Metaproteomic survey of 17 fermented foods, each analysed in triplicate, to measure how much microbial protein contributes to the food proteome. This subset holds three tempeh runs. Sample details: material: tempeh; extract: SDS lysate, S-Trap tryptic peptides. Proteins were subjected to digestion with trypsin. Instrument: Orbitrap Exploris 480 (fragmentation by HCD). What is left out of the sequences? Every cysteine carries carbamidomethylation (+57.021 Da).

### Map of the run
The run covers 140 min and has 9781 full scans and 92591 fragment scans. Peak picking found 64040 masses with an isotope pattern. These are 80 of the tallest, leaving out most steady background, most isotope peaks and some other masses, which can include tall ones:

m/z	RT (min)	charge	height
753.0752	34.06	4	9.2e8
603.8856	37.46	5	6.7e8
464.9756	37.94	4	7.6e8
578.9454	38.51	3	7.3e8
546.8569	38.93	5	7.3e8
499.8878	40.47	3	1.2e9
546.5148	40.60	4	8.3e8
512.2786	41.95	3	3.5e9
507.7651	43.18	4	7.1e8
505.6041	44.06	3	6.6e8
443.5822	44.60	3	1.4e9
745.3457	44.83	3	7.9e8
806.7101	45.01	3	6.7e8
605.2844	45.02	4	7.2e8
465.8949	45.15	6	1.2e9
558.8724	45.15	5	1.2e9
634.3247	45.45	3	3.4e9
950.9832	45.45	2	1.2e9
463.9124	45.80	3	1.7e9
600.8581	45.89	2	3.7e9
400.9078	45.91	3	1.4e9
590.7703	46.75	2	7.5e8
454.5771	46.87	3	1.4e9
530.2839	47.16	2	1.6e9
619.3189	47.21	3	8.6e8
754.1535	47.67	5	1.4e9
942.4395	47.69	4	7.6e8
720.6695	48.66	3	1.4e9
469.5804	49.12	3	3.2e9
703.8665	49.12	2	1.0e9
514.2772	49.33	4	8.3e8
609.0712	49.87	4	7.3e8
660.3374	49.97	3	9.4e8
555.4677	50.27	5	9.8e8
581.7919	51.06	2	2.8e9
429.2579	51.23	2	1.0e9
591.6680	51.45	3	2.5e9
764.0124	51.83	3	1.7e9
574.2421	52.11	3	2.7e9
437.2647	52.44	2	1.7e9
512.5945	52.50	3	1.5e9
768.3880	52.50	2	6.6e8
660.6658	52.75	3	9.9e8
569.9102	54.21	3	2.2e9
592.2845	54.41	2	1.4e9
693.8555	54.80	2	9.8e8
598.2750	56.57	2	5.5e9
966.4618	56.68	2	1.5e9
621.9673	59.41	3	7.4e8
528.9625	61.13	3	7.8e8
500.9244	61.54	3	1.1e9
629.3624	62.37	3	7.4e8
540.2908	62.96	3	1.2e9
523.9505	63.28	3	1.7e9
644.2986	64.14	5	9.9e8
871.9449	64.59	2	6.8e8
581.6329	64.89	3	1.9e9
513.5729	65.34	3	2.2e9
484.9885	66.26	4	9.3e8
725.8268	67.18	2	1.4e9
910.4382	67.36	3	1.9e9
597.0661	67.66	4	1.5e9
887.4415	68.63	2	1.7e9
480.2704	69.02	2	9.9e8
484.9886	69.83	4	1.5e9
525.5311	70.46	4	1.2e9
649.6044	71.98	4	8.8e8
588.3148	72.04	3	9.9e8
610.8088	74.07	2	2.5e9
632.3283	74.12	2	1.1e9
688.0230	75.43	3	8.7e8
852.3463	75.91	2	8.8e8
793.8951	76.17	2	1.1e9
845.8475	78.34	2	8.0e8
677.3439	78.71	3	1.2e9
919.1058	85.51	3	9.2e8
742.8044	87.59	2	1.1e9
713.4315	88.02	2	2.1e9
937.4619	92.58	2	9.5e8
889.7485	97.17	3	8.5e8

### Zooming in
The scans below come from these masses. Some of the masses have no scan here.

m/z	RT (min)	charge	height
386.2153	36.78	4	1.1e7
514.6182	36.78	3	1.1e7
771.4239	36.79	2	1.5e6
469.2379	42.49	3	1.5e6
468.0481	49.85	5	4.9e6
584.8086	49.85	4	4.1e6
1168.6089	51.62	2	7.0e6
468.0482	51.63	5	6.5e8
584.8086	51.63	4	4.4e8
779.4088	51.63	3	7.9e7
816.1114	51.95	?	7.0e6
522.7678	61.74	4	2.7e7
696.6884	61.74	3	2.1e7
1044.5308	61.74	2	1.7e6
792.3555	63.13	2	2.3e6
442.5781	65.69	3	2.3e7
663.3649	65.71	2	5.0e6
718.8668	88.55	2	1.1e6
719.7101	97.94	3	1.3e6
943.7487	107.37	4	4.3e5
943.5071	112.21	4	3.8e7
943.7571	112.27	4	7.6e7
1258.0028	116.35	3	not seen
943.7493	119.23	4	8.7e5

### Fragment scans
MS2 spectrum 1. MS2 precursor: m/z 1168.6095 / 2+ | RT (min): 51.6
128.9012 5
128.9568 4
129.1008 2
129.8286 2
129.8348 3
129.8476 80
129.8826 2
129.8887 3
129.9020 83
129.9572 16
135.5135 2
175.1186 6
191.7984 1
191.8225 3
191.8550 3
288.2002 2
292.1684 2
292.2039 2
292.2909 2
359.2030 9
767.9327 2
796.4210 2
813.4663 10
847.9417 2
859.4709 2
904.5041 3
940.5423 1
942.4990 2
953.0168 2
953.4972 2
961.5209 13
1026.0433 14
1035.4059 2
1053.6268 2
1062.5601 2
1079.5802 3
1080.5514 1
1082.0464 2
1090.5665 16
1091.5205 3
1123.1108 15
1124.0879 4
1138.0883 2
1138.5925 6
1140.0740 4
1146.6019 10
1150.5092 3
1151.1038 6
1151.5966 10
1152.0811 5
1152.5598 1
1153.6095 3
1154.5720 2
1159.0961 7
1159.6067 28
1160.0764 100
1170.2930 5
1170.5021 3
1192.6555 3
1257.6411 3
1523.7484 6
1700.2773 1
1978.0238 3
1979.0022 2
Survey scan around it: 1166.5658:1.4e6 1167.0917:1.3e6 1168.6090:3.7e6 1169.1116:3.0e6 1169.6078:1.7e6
Assignments:
129.1008,a2
175.1186,y1
359.2030,y3
767.9327,y13²⁺
813.4663,y7
904.5041,y15²⁺
942.4990,y8
953.0168,y16-NH3²⁺
961.5209,y16²⁺
1026.0433,y17²⁺
1062.5601,y9-NH3
1079.5802,y9
1082.0464,y18-NH3²⁺
1090.5665,y18²⁺
1159.6067,precursor-H2O²⁺
1160.0764,precursor-NH3²⁺
1192.6555,y10
1257.6411,b11
1523.7484,b13
1978.0238,b17
Peptide: GVEENICTLKLHENIARPSR
Posterior probability: 0.99

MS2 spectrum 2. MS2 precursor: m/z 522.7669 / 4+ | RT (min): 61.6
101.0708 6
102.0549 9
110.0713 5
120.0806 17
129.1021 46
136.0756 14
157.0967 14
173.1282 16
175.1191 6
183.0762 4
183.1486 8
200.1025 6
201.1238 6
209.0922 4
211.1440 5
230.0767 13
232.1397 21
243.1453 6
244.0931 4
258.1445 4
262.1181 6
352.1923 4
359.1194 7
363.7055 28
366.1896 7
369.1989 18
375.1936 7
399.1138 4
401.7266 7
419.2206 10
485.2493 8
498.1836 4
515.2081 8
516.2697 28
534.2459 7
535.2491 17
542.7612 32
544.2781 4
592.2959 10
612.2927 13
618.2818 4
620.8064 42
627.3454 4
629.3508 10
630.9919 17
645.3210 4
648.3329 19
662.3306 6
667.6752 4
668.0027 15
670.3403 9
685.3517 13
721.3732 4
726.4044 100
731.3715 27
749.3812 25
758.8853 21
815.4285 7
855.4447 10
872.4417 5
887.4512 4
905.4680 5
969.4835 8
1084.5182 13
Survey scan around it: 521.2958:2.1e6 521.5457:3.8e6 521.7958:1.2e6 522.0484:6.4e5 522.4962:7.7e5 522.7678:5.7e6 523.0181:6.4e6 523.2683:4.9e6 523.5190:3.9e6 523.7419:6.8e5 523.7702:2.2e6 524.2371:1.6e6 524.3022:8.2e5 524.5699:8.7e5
Assignments:
102.0549,imm(E)
110.0713,imm(H)
120.0806,imm(F)
129.1021,int(VG-CO)
136.0756,imm(Y)
157.0967,int(VG)
173.1282,int(TV-CO)
175.1191,y1
183.1486,int(PI-CO)
201.1238,int(TV)
211.1440,int(PI)
230.0767,int(DN)
232.1397,y2
243.1453,b2
244.0931,int(NE)
258.1445,int(KE)
359.1194,int(DNE)
363.7055,y6²⁺
366.1896,b6-H2O²⁺
369.1989,y3
375.1936,b6²⁺
419.2206,y7-H2O²⁺
485.2493,y8²⁺
516.2697,y4
534.2459,y9-NH3²⁺
535.2491,b4
542.7612,y9²⁺
592.2959,y10²⁺
612.2927,y11-NH3²⁺
620.8064,y11²⁺
629.3508,y5
648.3329,b5
670.3403,y12²⁺
726.4044,y6
731.3715,b6-H2O
749.3812,b6
855.4447,y7
905.4680,b8
969.4835,y8
1084.5182,y9
Peptide: NKEYLTVGVDNEPIFHGR
Posterior probability: 0.98

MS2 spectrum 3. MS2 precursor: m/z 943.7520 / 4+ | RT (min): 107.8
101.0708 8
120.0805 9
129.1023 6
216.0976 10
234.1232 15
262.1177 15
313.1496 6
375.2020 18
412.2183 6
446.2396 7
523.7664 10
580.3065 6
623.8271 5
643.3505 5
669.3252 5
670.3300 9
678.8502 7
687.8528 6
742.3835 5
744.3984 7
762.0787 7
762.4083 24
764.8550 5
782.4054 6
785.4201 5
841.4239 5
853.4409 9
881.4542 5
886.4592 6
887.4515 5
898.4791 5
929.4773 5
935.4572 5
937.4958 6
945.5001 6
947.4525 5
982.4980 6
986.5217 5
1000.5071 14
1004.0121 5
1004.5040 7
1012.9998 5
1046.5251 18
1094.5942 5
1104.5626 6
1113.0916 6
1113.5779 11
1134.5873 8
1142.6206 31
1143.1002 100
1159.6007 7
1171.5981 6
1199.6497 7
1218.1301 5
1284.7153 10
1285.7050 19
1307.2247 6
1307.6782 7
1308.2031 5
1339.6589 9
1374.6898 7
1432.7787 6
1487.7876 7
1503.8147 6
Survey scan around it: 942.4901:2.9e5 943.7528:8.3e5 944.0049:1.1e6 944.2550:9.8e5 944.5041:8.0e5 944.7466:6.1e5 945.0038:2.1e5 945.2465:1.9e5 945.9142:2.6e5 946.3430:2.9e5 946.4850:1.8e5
Assignments:
101.0708,imm(Q)
120.0805,imm(F)
129.1023,y1-H2O
216.0976,int(SQ)
234.1232,a2
262.1177,b2
313.1496,int(PSQ)
375.2020,b3
412.2183,int(PSQV)
446.2396,b4
523.7664,b10²⁺
580.3065,b11²⁺
623.8271,b12²⁺
643.3505,y12²⁺
678.8502,b13-H2O²⁺
687.8528,b13²⁺
744.3984,b14²⁺
762.4083,y21³⁺
937.4958,y17²⁺
947.4525,b9
1046.5251,b10
1094.5942,y20²⁺
1134.5873,y21-NH3²⁺
1143.1002,y21²⁺
1159.6007,b11
1171.5981,b33³⁺
1199.6497,y22²⁺
1285.7050,y12
1374.6898,b13
1432.7787,y13
1487.7876,b14
1503.8147,y14
Peptide: NFLAGSKDNVISQIPSQVQELAFPGSAKDIEN[Deamidated]LIK
Posterior probability: 0.75

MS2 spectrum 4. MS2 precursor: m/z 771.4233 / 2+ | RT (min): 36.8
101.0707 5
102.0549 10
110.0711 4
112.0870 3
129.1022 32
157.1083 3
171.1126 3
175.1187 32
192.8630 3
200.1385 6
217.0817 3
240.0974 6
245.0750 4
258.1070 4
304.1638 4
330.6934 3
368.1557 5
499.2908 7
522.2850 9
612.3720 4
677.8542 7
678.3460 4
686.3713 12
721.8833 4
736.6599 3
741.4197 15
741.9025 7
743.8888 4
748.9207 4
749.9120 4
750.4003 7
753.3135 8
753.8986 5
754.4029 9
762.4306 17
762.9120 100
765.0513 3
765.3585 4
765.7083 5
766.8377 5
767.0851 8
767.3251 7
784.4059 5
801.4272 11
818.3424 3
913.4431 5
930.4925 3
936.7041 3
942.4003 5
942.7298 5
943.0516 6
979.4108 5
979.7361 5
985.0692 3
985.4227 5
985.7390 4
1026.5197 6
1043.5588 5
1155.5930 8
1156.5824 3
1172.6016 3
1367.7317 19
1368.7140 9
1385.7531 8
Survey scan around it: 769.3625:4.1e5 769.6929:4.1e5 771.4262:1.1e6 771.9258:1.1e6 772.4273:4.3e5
Assignments:
101.0707,imm(Q)
102.0549,imm(E)
112.0870,imm(R-NH3)
157.1083,y1-H2O
171.1126,b2
175.1187,y1
200.1385,int(AK)
240.0974,int(EQ-H2O)
258.1070,int(EQ)
304.1638,y2
499.2908,b5
522.2850,y8²⁺
612.3720,b6
677.8542,y11-NH3²⁺
686.3713,y11²⁺
721.8833,y12²⁺
741.4197,b7
762.4306,precursor-H2O²⁺
762.9120,precursor-NH3²⁺
784.4059,y6-NH3
801.4272,y6
913.4431,y7-NH3
1026.5197,y8-NH3
1043.5588,y8
1155.5930,y9-NH3
1172.6016,y9
1367.7317,b12
Peptide: VAAKELEQVNRER
Posterior probability: 0.99

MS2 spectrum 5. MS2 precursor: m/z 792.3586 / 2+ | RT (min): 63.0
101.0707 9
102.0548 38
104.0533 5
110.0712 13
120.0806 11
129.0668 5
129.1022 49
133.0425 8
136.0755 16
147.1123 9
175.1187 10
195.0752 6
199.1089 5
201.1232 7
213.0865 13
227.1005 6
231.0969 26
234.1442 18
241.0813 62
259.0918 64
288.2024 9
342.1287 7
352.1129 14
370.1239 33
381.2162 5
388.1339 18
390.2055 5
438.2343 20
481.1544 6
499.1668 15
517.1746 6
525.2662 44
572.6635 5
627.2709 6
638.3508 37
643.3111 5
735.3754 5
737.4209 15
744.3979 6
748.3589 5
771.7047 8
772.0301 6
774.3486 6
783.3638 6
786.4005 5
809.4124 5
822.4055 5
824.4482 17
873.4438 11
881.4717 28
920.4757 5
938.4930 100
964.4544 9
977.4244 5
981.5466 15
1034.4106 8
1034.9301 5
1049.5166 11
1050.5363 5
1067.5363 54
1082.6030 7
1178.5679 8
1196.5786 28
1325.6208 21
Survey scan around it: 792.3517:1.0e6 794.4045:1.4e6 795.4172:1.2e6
Assignments:
102.0548,a1
120.0806,imm(F)
129.1022,y1-H2O
147.1123,y1
201.1232,int(LS)
231.0969,a2
234.1442,y2
241.0813,b2-H2O
259.0918,b2
370.1239,b3-H2O
381.2162,y3
388.1339,b3
438.2343,y4
499.1668,b4-H2O
517.1746,b4
525.2662,y5
638.3508,y6
737.4209,y7
824.4482,y8
881.4717,y9
920.4757,y10-H2O
938.4930,y10
1049.5166,y11-H2O
1067.5363,y11
1178.5679,y12-H2O
1196.5786,y12
1325.6208,y13
Peptide: Q[Deamidated]Q[Deamidated]EEEGGSVLSGFSK
Posterior probability: 0.99

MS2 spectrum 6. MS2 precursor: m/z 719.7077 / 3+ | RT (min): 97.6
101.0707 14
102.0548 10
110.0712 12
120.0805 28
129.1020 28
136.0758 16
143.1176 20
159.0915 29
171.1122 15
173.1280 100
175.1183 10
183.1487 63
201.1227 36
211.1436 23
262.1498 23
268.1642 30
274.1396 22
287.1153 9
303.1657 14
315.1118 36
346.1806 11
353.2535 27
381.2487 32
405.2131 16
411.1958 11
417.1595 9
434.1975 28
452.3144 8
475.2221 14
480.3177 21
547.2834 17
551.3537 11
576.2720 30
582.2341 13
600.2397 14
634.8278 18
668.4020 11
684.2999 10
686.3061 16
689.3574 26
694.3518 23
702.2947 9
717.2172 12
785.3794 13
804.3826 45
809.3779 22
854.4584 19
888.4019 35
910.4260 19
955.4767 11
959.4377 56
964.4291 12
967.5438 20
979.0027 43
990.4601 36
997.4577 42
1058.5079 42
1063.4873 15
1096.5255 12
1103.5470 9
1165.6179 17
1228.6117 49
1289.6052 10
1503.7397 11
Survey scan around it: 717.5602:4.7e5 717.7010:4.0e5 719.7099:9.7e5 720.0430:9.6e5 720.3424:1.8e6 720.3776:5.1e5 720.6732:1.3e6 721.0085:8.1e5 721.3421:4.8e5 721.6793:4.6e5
Assignments:
102.0548,imm(E)
159.0915,imm(W)
173.1280,a2
175.1183,y1
201.1227,b2
262.1498,b5-H2O²⁺
346.1806,y3
475.2221,y4
576.2720,y5
689.3574,y6
804.3826,y7
979.0027,y17²⁺
990.4601,y8
1103.5470,y9
1289.6052,y11
1503.7397,y13
Peptide: TVPDKLTLGELWDLTEGNR
Posterior probability: 0.99
Probably mixed in: GILGYTEDDVVSTDFIGDSR (3+, m/z 720.34): b2 171.1122, y4 434.1975, y5 547.2834, y6 694.3518, y7 809.3779, y8 910.4260, b9 964.4291, y9 997.4577, b10 1063.4873, y10 1096.5255

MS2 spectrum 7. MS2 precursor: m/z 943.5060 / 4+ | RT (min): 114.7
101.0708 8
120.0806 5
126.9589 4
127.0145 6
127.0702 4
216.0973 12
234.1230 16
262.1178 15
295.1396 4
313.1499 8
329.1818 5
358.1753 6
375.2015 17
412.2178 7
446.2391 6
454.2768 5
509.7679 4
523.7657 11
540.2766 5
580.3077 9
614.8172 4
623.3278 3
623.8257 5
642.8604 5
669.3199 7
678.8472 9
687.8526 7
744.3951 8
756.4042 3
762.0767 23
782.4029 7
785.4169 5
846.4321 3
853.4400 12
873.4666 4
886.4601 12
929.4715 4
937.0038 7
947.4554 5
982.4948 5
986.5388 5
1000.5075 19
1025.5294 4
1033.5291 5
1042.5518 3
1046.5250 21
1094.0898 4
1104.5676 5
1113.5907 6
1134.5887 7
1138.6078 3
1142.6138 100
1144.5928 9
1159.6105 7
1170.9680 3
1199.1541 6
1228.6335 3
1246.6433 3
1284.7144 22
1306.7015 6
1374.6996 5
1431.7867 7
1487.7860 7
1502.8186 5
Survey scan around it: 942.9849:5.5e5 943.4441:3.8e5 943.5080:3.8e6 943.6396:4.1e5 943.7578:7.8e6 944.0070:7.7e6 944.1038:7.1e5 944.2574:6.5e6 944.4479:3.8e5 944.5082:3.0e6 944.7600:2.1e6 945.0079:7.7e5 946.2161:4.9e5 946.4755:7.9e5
Assignments:
101.0708,imm(Q)
120.0806,imm(F)
216.0973,int(SQ)
234.1230,a2
262.1178,b2
295.1396,int(PSQ-H2O)
313.1499,int(PSQ)
329.1818,int(ISQ)
358.1753,b3-NH3
375.2015,b3
412.2178,int(PSQV)
446.2391,b4
523.7657,b10²⁺
540.2766,int(PSQVQ)
580.3077,b11²⁺
614.8172,b12-H2O²⁺
623.8257,b12²⁺
642.8604,y12²⁺
669.3199,int(PSQVQE)
678.8472,b13-H2O²⁺
687.8526,b13²⁺
744.3951,b14²⁺
762.0767,y21³⁺
937.0038,y17²⁺
947.4554,b9
986.5388,y18²⁺
1046.5250,b10
1094.0898,y20²⁺
1142.6138,y21²⁺
1159.6105,b11
1199.1541,y22²⁺
1228.6335,b12-H2O
1246.6433,b12
1284.7144,y12
1306.7015,y24²⁺
1374.6996,b13
1431.7867,y13
1487.7860,b14
1502.8186,y14
Peptide: NFLAGSKDNVISQIPSQVQELAFPGSAKDIENLIK
Posterior probability: 0.90

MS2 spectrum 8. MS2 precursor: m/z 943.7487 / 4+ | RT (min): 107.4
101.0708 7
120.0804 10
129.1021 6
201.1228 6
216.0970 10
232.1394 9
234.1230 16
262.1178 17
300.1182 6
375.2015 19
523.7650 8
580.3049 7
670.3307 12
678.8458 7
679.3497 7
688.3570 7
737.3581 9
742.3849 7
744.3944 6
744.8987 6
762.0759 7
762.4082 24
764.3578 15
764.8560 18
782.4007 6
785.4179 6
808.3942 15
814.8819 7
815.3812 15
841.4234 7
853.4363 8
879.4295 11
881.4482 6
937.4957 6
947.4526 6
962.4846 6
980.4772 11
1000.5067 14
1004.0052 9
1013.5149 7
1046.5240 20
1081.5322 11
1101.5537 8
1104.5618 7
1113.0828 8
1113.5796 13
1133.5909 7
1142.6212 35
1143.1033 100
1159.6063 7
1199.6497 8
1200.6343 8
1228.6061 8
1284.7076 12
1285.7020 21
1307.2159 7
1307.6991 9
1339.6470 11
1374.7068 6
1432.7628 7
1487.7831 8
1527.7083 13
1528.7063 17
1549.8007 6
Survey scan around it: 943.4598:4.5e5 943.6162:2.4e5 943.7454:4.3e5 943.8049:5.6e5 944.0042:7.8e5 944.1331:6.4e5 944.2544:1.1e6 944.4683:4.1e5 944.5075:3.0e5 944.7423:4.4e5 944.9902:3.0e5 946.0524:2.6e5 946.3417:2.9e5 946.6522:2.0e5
Relative to scan 7, the neutral mass is about 0.97 Da heavier. Recurring here: that scan's b9, b10, b10²⁺, b11, b11²⁺, b13, b14 and b14²⁺. Moved by the same mass, divided by the ion's charge: scan 7's y12 to 1285.7020, y13 to 1432.7628, y17²⁺ to 937.4957, y21²⁺ to 1143.1033, y21³⁺ to 762.4082.
Assignments:
101.0708,imm(Q)
120.0804,imm(F)
129.1021,y1-H2O
201.1228,int(IS)
216.0970,int(SQ)
234.1230,a2
262.1178,b2
375.2015,b3
523.7650,b10²⁺
580.3049,b11²⁺
678.8458,b13-H2O²⁺
679.3497,b13-H2O²⁺ iso1
744.3944,b14²⁺
744.8987,b14²⁺ iso1
762.4082,y21³⁺
937.4957,y17²⁺
947.4526,b9
1046.5240,b10
1143.1033,y21²⁺
1159.6063,b11
1199.6497,y22²⁺
1285.7020,y12
1374.7068,b13
1432.7628,y13
1487.7831,b14
Peptide: NFLAGSKDNVISQIPSQVQELAFPGSAKDIEN[Deamidated]LIK
Posterior probability: 0.75

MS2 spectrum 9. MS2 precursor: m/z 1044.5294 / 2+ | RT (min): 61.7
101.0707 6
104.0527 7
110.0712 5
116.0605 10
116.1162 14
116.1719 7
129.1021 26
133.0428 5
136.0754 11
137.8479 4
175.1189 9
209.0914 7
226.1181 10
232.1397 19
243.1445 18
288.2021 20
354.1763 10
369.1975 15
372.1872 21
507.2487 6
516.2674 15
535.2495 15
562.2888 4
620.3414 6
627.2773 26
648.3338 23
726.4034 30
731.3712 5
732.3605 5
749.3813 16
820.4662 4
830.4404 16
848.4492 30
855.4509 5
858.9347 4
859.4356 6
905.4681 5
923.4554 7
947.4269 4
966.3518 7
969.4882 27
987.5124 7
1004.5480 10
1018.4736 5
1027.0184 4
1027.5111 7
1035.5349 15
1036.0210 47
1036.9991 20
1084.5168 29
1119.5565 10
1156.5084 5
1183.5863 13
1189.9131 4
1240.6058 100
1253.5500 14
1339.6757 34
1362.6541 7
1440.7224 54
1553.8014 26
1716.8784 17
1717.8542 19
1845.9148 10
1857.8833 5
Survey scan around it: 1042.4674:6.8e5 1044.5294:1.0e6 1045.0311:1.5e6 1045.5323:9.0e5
The same neutral mass as scan 2, at another charge and at about the same time. Shared peaks include scan 2's y1, y2, y3, y4, y6, y7, y8 and y9.
Assignments:
110.0712,imm(H)
136.0754,imm(Y)
175.1189,y1
226.1181,b2-NH3
232.1397,y2
243.1445,b2
354.1763,b3-H2O
369.1975,y3
372.1872,b3
516.2674,y4
535.2495,b4
620.3414,a5
648.3338,b5
726.4034,y6
731.3712,b6-H2O
732.3605,b6-NH3
749.3813,b6
830.4404,b7-H2O
848.4492,b7
855.4509,y7
858.9347,y15²⁺
859.4356,y15²⁺ iso1
905.4681,b8
923.4554,y16²⁺
969.4882,y8
987.5124,y17²⁺
1004.5480,b9
1036.0210,precursor-NH3²⁺
1084.5168,y9
1119.5565,b10
1183.5863,y10
1240.6058,y11
1339.6757,y12
1362.6541,b12
1440.7224,y13
1553.8014,y14
1716.8784,y15
1845.9148,y16
Peptide: NKEYLTVGVDNEPIFHGR
Posterior probability: 0.99

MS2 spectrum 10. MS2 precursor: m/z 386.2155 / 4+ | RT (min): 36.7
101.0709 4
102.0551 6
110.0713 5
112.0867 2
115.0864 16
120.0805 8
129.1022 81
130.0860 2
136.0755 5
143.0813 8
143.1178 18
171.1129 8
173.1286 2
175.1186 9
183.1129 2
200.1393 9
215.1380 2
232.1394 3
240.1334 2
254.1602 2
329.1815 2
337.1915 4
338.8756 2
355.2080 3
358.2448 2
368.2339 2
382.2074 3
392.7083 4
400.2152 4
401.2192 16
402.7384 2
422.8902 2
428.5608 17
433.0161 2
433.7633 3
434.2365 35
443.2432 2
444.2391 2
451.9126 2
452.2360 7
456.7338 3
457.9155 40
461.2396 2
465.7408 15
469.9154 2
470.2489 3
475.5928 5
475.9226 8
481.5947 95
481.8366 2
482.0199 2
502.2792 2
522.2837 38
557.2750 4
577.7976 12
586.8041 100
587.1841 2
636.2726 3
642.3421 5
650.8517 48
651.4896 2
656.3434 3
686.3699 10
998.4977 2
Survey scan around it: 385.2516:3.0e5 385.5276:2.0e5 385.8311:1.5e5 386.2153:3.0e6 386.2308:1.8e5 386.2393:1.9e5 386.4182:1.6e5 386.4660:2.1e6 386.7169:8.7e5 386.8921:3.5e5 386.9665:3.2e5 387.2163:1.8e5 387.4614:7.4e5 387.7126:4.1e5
Same neutral mass as scan 4, at another charge and at about the same time. Recurring here: that scan's b2, y1, y8²⁺ and y11²⁺.
Assignments:
101.0709,imm(Q)
102.0551,imm(E)
112.0867,imm(R-NH3)
115.0864,int(AA-CO)
143.0813,int(AA)
143.1178,a2
171.1129,b2
175.1186,y1
200.1393,int(AK)
329.1815,int(AKE)
337.1915,y5²⁺
392.7083,y6-NH3²⁺
401.2192,y6²⁺
434.2365,y10³⁺
456.7338,y7-H2O²⁺
457.9155,y11³⁺
465.7408,y7²⁺
481.5947,y12³⁺
522.2837,y8²⁺
557.2750,y4-NH3
577.7976,y9-H2O²⁺
586.8041,y9²⁺
642.3421,y10-NH3²⁺
650.8517,y10²⁺
656.3434,y5-NH3
686.3699,y11²⁺
Peptide: VAAKELEQVNRER
Posterior probability: 0.99

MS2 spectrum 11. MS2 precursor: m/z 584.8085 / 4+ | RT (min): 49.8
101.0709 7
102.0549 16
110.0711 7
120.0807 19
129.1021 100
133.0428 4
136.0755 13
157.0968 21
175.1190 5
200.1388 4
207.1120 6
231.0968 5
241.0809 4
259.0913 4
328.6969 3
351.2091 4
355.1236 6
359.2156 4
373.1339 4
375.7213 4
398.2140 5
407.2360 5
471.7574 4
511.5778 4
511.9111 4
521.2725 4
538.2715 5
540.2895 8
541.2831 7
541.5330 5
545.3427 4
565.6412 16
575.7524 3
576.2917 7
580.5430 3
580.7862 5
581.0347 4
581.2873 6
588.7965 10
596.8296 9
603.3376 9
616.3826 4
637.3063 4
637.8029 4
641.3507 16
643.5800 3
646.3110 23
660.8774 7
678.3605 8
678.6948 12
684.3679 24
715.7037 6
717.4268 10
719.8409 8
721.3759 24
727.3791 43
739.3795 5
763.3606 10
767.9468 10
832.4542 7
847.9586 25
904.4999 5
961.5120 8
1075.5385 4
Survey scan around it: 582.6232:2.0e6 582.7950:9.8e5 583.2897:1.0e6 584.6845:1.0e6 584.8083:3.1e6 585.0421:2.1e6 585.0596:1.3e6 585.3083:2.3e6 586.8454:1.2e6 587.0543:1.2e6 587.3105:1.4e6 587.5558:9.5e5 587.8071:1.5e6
The same neutral mass as scan 1, in a different charge state, but 2 min earlier. Recurring here: that scan's y1, y13²⁺, y15²⁺ and y16²⁺.
Assignments:
102.0549,imm(E)
110.0711,imm(H)
129.1021,a2
133.0428,imm(C(cam))
157.0968,b2
175.1190,y1
231.0968,int(EE-CO)
241.0809,int(EE-H2O)
259.0913,int(EE)
355.1236,int(EEN-H2O)
373.1339,int(EEN)
407.2360,y7²⁺
471.7574,y8²⁺
540.2895,y9²⁺
565.6412,y14³⁺
596.8296,y10²⁺
603.3376,y15³⁺
641.3507,y16³⁺
660.8774,y11²⁺
684.3679,y17³⁺
717.4268,y12²⁺
721.3759,b19³⁺
727.3791,y18³⁺
767.9468,y13²⁺
847.9586,y14²⁺
904.4999,y15²⁺
961.5120,y16²⁺
Peptide: GVEENICTLKLHENIARPSR
Posterior probability: 0.99

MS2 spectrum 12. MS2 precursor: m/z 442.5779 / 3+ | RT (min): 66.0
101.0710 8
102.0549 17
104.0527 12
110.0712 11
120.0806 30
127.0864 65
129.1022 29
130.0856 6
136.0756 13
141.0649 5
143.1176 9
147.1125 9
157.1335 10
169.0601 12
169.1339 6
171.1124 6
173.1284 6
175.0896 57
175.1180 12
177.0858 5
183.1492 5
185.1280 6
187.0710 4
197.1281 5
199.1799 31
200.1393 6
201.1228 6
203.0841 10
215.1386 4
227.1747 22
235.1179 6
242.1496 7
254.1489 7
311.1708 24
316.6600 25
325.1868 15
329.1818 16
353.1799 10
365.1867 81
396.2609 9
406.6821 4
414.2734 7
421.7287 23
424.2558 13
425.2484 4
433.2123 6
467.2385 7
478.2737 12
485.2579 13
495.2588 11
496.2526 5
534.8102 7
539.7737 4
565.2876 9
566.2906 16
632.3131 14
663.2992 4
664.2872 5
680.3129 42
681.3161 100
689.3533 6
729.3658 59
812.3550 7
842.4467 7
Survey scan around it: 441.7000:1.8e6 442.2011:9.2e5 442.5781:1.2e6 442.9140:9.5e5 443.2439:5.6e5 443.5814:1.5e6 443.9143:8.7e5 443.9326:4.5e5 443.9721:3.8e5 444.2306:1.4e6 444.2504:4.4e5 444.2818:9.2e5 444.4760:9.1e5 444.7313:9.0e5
Assignments:
102.0549,a1
110.0712,imm(H)
120.0806,imm(F)
129.1022,y1-H2O
130.0856,y1-NH3
147.1125,y1
169.0601,b2-H2O
187.0710,b2
242.1496,int(GAL)
316.6600,y5²⁺
353.1799,b4-H2O
365.1867,y6²⁺
421.7287,y7²⁺
478.2737,y8²⁺
495.2588,y4
534.8102,y9²⁺
632.3131,y5
729.3658,y6
842.4467,y7
Peptide: EGALLLPHFNSK
Posterior probability: 0.99

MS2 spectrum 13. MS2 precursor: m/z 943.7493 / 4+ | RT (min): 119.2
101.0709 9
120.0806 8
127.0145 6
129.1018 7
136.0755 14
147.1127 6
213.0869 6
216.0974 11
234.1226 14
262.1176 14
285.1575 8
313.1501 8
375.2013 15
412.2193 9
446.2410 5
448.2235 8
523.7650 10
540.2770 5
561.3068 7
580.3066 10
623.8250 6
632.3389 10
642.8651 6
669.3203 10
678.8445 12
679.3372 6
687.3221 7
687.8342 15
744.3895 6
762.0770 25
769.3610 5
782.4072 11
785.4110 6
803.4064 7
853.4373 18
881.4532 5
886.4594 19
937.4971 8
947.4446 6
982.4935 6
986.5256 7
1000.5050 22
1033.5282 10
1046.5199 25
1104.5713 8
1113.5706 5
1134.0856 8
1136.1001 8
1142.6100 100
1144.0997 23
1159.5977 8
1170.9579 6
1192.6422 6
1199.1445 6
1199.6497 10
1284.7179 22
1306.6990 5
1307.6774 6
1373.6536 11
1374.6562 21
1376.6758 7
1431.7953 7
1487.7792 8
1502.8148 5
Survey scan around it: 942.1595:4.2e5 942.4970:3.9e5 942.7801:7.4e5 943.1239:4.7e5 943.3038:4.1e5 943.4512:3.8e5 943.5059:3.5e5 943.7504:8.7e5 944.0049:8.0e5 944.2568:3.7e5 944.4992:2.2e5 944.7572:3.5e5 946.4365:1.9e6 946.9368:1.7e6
Assignments:
101.0709,imm(Q)
120.0806,imm(F)
129.1018,y1-H2O
147.1127,y1
216.0974,int(SQ)
234.1226,a2
262.1176,b2
313.1501,int(PSQ)
375.2013,b3
412.2193,int(PSQV)
446.2410,b4
523.7650,b10²⁺
540.2770,int(PSQVQ)
580.3066,b11²⁺
623.8250,b12²⁺
642.8651,y12²⁺
669.3203,int(PSQVQE)
678.8445,b13-H2O²⁺
679.3372,b13-NH3²⁺
744.3895,b14²⁺
762.0770,y21³⁺
947.4446,b9
986.5256,y18²⁺
1046.5199,b10
1134.0856,y21-NH3²⁺
1142.6100,y21²⁺
1159.5977,b11
1199.1445,y22²⁺
1199.6497,y22²⁺ iso1
1284.7179,y12
1306.6990,y24²⁺
1431.7953,y13
1487.7792,b14
1502.8148,y14
Peptide: NFLAGSKDNVISQIPSQVQELAFPGSAKDIENLIK at M+1
Posterior probability: 0.90

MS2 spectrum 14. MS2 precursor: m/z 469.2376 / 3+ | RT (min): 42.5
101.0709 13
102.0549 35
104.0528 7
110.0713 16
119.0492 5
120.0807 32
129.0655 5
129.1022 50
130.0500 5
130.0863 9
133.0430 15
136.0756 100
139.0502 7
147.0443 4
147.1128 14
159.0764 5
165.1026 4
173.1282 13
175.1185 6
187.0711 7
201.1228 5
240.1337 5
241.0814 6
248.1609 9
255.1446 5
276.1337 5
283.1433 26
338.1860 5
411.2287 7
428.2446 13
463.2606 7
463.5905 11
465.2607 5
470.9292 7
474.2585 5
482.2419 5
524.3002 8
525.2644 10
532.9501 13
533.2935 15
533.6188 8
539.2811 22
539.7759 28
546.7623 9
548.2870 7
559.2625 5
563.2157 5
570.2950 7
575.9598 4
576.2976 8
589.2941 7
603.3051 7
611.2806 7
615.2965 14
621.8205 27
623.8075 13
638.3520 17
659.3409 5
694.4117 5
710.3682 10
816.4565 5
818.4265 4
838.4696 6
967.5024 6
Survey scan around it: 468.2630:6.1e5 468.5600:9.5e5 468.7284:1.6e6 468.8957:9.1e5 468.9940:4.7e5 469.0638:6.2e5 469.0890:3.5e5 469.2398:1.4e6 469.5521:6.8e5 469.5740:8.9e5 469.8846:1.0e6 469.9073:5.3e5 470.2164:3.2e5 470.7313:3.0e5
Assignments:
101.0709,imm(Q)
102.0549,imm(E)
120.0807,imm(F)
129.1022,y1-H2O
130.0863,y1-NH3
136.0756,imm(Y)
147.1128,y1
159.0764,int(GE-CO)
187.0711,int(GE)
248.1609,y2
276.1337,int(FQ)
283.1433,a2
411.2287,y3
524.3002,y4
539.2811,y9-H2O²⁺
539.7759,y9-NH3²⁺
548.2870,y9²⁺
621.8205,y10²⁺
710.3682,y6
838.4696,y7
967.5024,y8
Peptide: YFQEKGEIYTK
Posterior probability: 0.99

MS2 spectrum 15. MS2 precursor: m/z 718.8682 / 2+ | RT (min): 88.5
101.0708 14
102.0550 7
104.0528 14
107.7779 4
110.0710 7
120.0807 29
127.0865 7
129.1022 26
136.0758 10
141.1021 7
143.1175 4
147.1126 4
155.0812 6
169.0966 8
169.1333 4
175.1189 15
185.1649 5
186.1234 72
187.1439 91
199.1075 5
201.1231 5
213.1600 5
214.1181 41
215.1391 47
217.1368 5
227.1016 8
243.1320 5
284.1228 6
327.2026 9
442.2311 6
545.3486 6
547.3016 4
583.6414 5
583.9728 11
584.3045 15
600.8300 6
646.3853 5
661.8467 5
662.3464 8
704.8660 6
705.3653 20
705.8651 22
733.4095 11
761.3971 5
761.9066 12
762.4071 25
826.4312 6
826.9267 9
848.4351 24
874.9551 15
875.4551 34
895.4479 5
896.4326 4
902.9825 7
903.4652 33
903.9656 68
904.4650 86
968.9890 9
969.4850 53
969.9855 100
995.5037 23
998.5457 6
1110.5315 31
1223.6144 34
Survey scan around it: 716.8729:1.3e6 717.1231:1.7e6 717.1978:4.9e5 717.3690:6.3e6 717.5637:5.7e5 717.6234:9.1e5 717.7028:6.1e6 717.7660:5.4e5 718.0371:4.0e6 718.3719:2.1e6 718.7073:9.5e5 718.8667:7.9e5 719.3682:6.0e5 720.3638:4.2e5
Assignments:
120.0807,imm(F)
129.1022,y1-H2O
147.1126,y1
186.1234,a2
214.1181,b2
327.2026,b3
442.2311,b4
661.8467,y12²⁺
662.3464,y12²⁺ iso1
733.4095,y7
848.4351,y8
995.5037,y9
1110.5315,y10
1223.6144,y11
Peptide: NVLDFN[Deamidated]SVADLTK
Posterior probability: 0.99

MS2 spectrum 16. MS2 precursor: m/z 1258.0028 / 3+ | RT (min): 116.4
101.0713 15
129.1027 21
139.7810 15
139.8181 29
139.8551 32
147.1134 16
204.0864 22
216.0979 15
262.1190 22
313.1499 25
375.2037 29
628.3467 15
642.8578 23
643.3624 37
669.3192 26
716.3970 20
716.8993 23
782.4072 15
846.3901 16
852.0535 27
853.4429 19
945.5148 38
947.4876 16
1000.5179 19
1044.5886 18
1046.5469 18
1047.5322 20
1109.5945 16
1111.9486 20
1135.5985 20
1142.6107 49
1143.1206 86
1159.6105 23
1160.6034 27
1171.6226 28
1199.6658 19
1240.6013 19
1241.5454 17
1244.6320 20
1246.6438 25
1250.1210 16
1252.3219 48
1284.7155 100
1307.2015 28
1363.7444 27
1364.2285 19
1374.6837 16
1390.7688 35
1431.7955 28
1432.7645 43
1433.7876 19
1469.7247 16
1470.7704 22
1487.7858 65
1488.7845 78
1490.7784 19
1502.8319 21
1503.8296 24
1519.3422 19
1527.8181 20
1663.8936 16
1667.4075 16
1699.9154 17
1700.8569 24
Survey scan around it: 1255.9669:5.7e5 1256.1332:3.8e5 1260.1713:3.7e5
Assignments:
101.0713,imm(Q)
129.1027,y1-H2O
147.1134,y1
216.0979,int(SQ)
262.1190,b2
313.1499,int(PSQ)
375.2037,b3
642.8578,y12²⁺
716.3970,y13²⁺
716.8993,y13²⁺ iso1
1046.5469,b10
1135.5985,b21²⁺
1143.1206,y21²⁺
1159.6105,b11
1199.6658,y22²⁺
1244.6320,b23²⁺
1246.6438,b12
1252.3219,precursor-NH3³⁺
1284.7155,y12
1307.2015,y24²⁺
1363.7444,y25²⁺
1374.6837,b13
1431.7955,y13
1470.7704,b14-NH3
1487.7858,b14
1488.7845,b14 iso1
1502.8319,y14
1503.8296,y14 iso1
1527.8181,y28²⁺
1663.8936,y31²⁺
Peptide: NFLAGSKDNVISQIPSQVQ[Deamidated]ELAFPGSAKDIENLIK
Posterior probability: 0.45
Runners-up: NFLAGSKDNVISQIPSQ[Deamidated]VQELAFPGSAKDIENLIK 0.40

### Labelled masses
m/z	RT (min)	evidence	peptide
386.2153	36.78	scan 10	VAAKELEQVNRER
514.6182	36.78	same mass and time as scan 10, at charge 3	VAAKELEQVNRER
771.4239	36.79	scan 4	VAAKELEQVNRER
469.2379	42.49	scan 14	YFQEKGEIYTK
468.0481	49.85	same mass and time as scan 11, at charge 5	GVEENICTLKLHENIARPSR
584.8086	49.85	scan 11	GVEENICTLKLHENIARPSR
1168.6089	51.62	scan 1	GVEENICTLKLHENIARPSR
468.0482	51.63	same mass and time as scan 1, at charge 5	GVEENICTLKLHENIARPSR
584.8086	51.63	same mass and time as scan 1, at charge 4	GVEENICTLKLHENIARPSR
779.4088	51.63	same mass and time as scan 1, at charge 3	GVEENICTLKLHENIARPSR
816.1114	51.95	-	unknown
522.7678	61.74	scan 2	NKEYLTVGVDNEPIFHGR
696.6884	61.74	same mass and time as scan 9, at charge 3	NKEYLTVGVDNEPIFHGR
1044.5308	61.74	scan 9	NKEYLTVGVDNEPIFHGR
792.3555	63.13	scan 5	Q[Deamidated]Q[Deamidated]EEEGGSVLSGFSK
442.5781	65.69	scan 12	EGALLLPHFNSK
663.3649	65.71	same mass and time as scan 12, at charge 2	EGALLLPHFNSK
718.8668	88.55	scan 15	NVLDFN[Deamidated]SVADLTK
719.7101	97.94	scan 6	TVPDKLTLGELWDLTEGNR
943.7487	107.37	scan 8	NFLAGSKDNVISQIPSQVQELAFPGSAKDIEN[Deamidated]LIK (uncertain)
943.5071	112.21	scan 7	NFLAGSKDNVISQIPSQVQELAFPGSAKDIENLIK
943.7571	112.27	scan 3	NFLAGSKDNVISQIPSQVQELAFPGSAKDIEN[Deamidated]LIK (uncertain)
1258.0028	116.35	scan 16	NFLAGSKDNVISQIPSQVQ[Deamidated]ELAFPGSAKDIENLIK (only a guess)
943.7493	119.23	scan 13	NFLAGSKDNVISQIPSQVQELAFPGSAKDIENLIK at M+1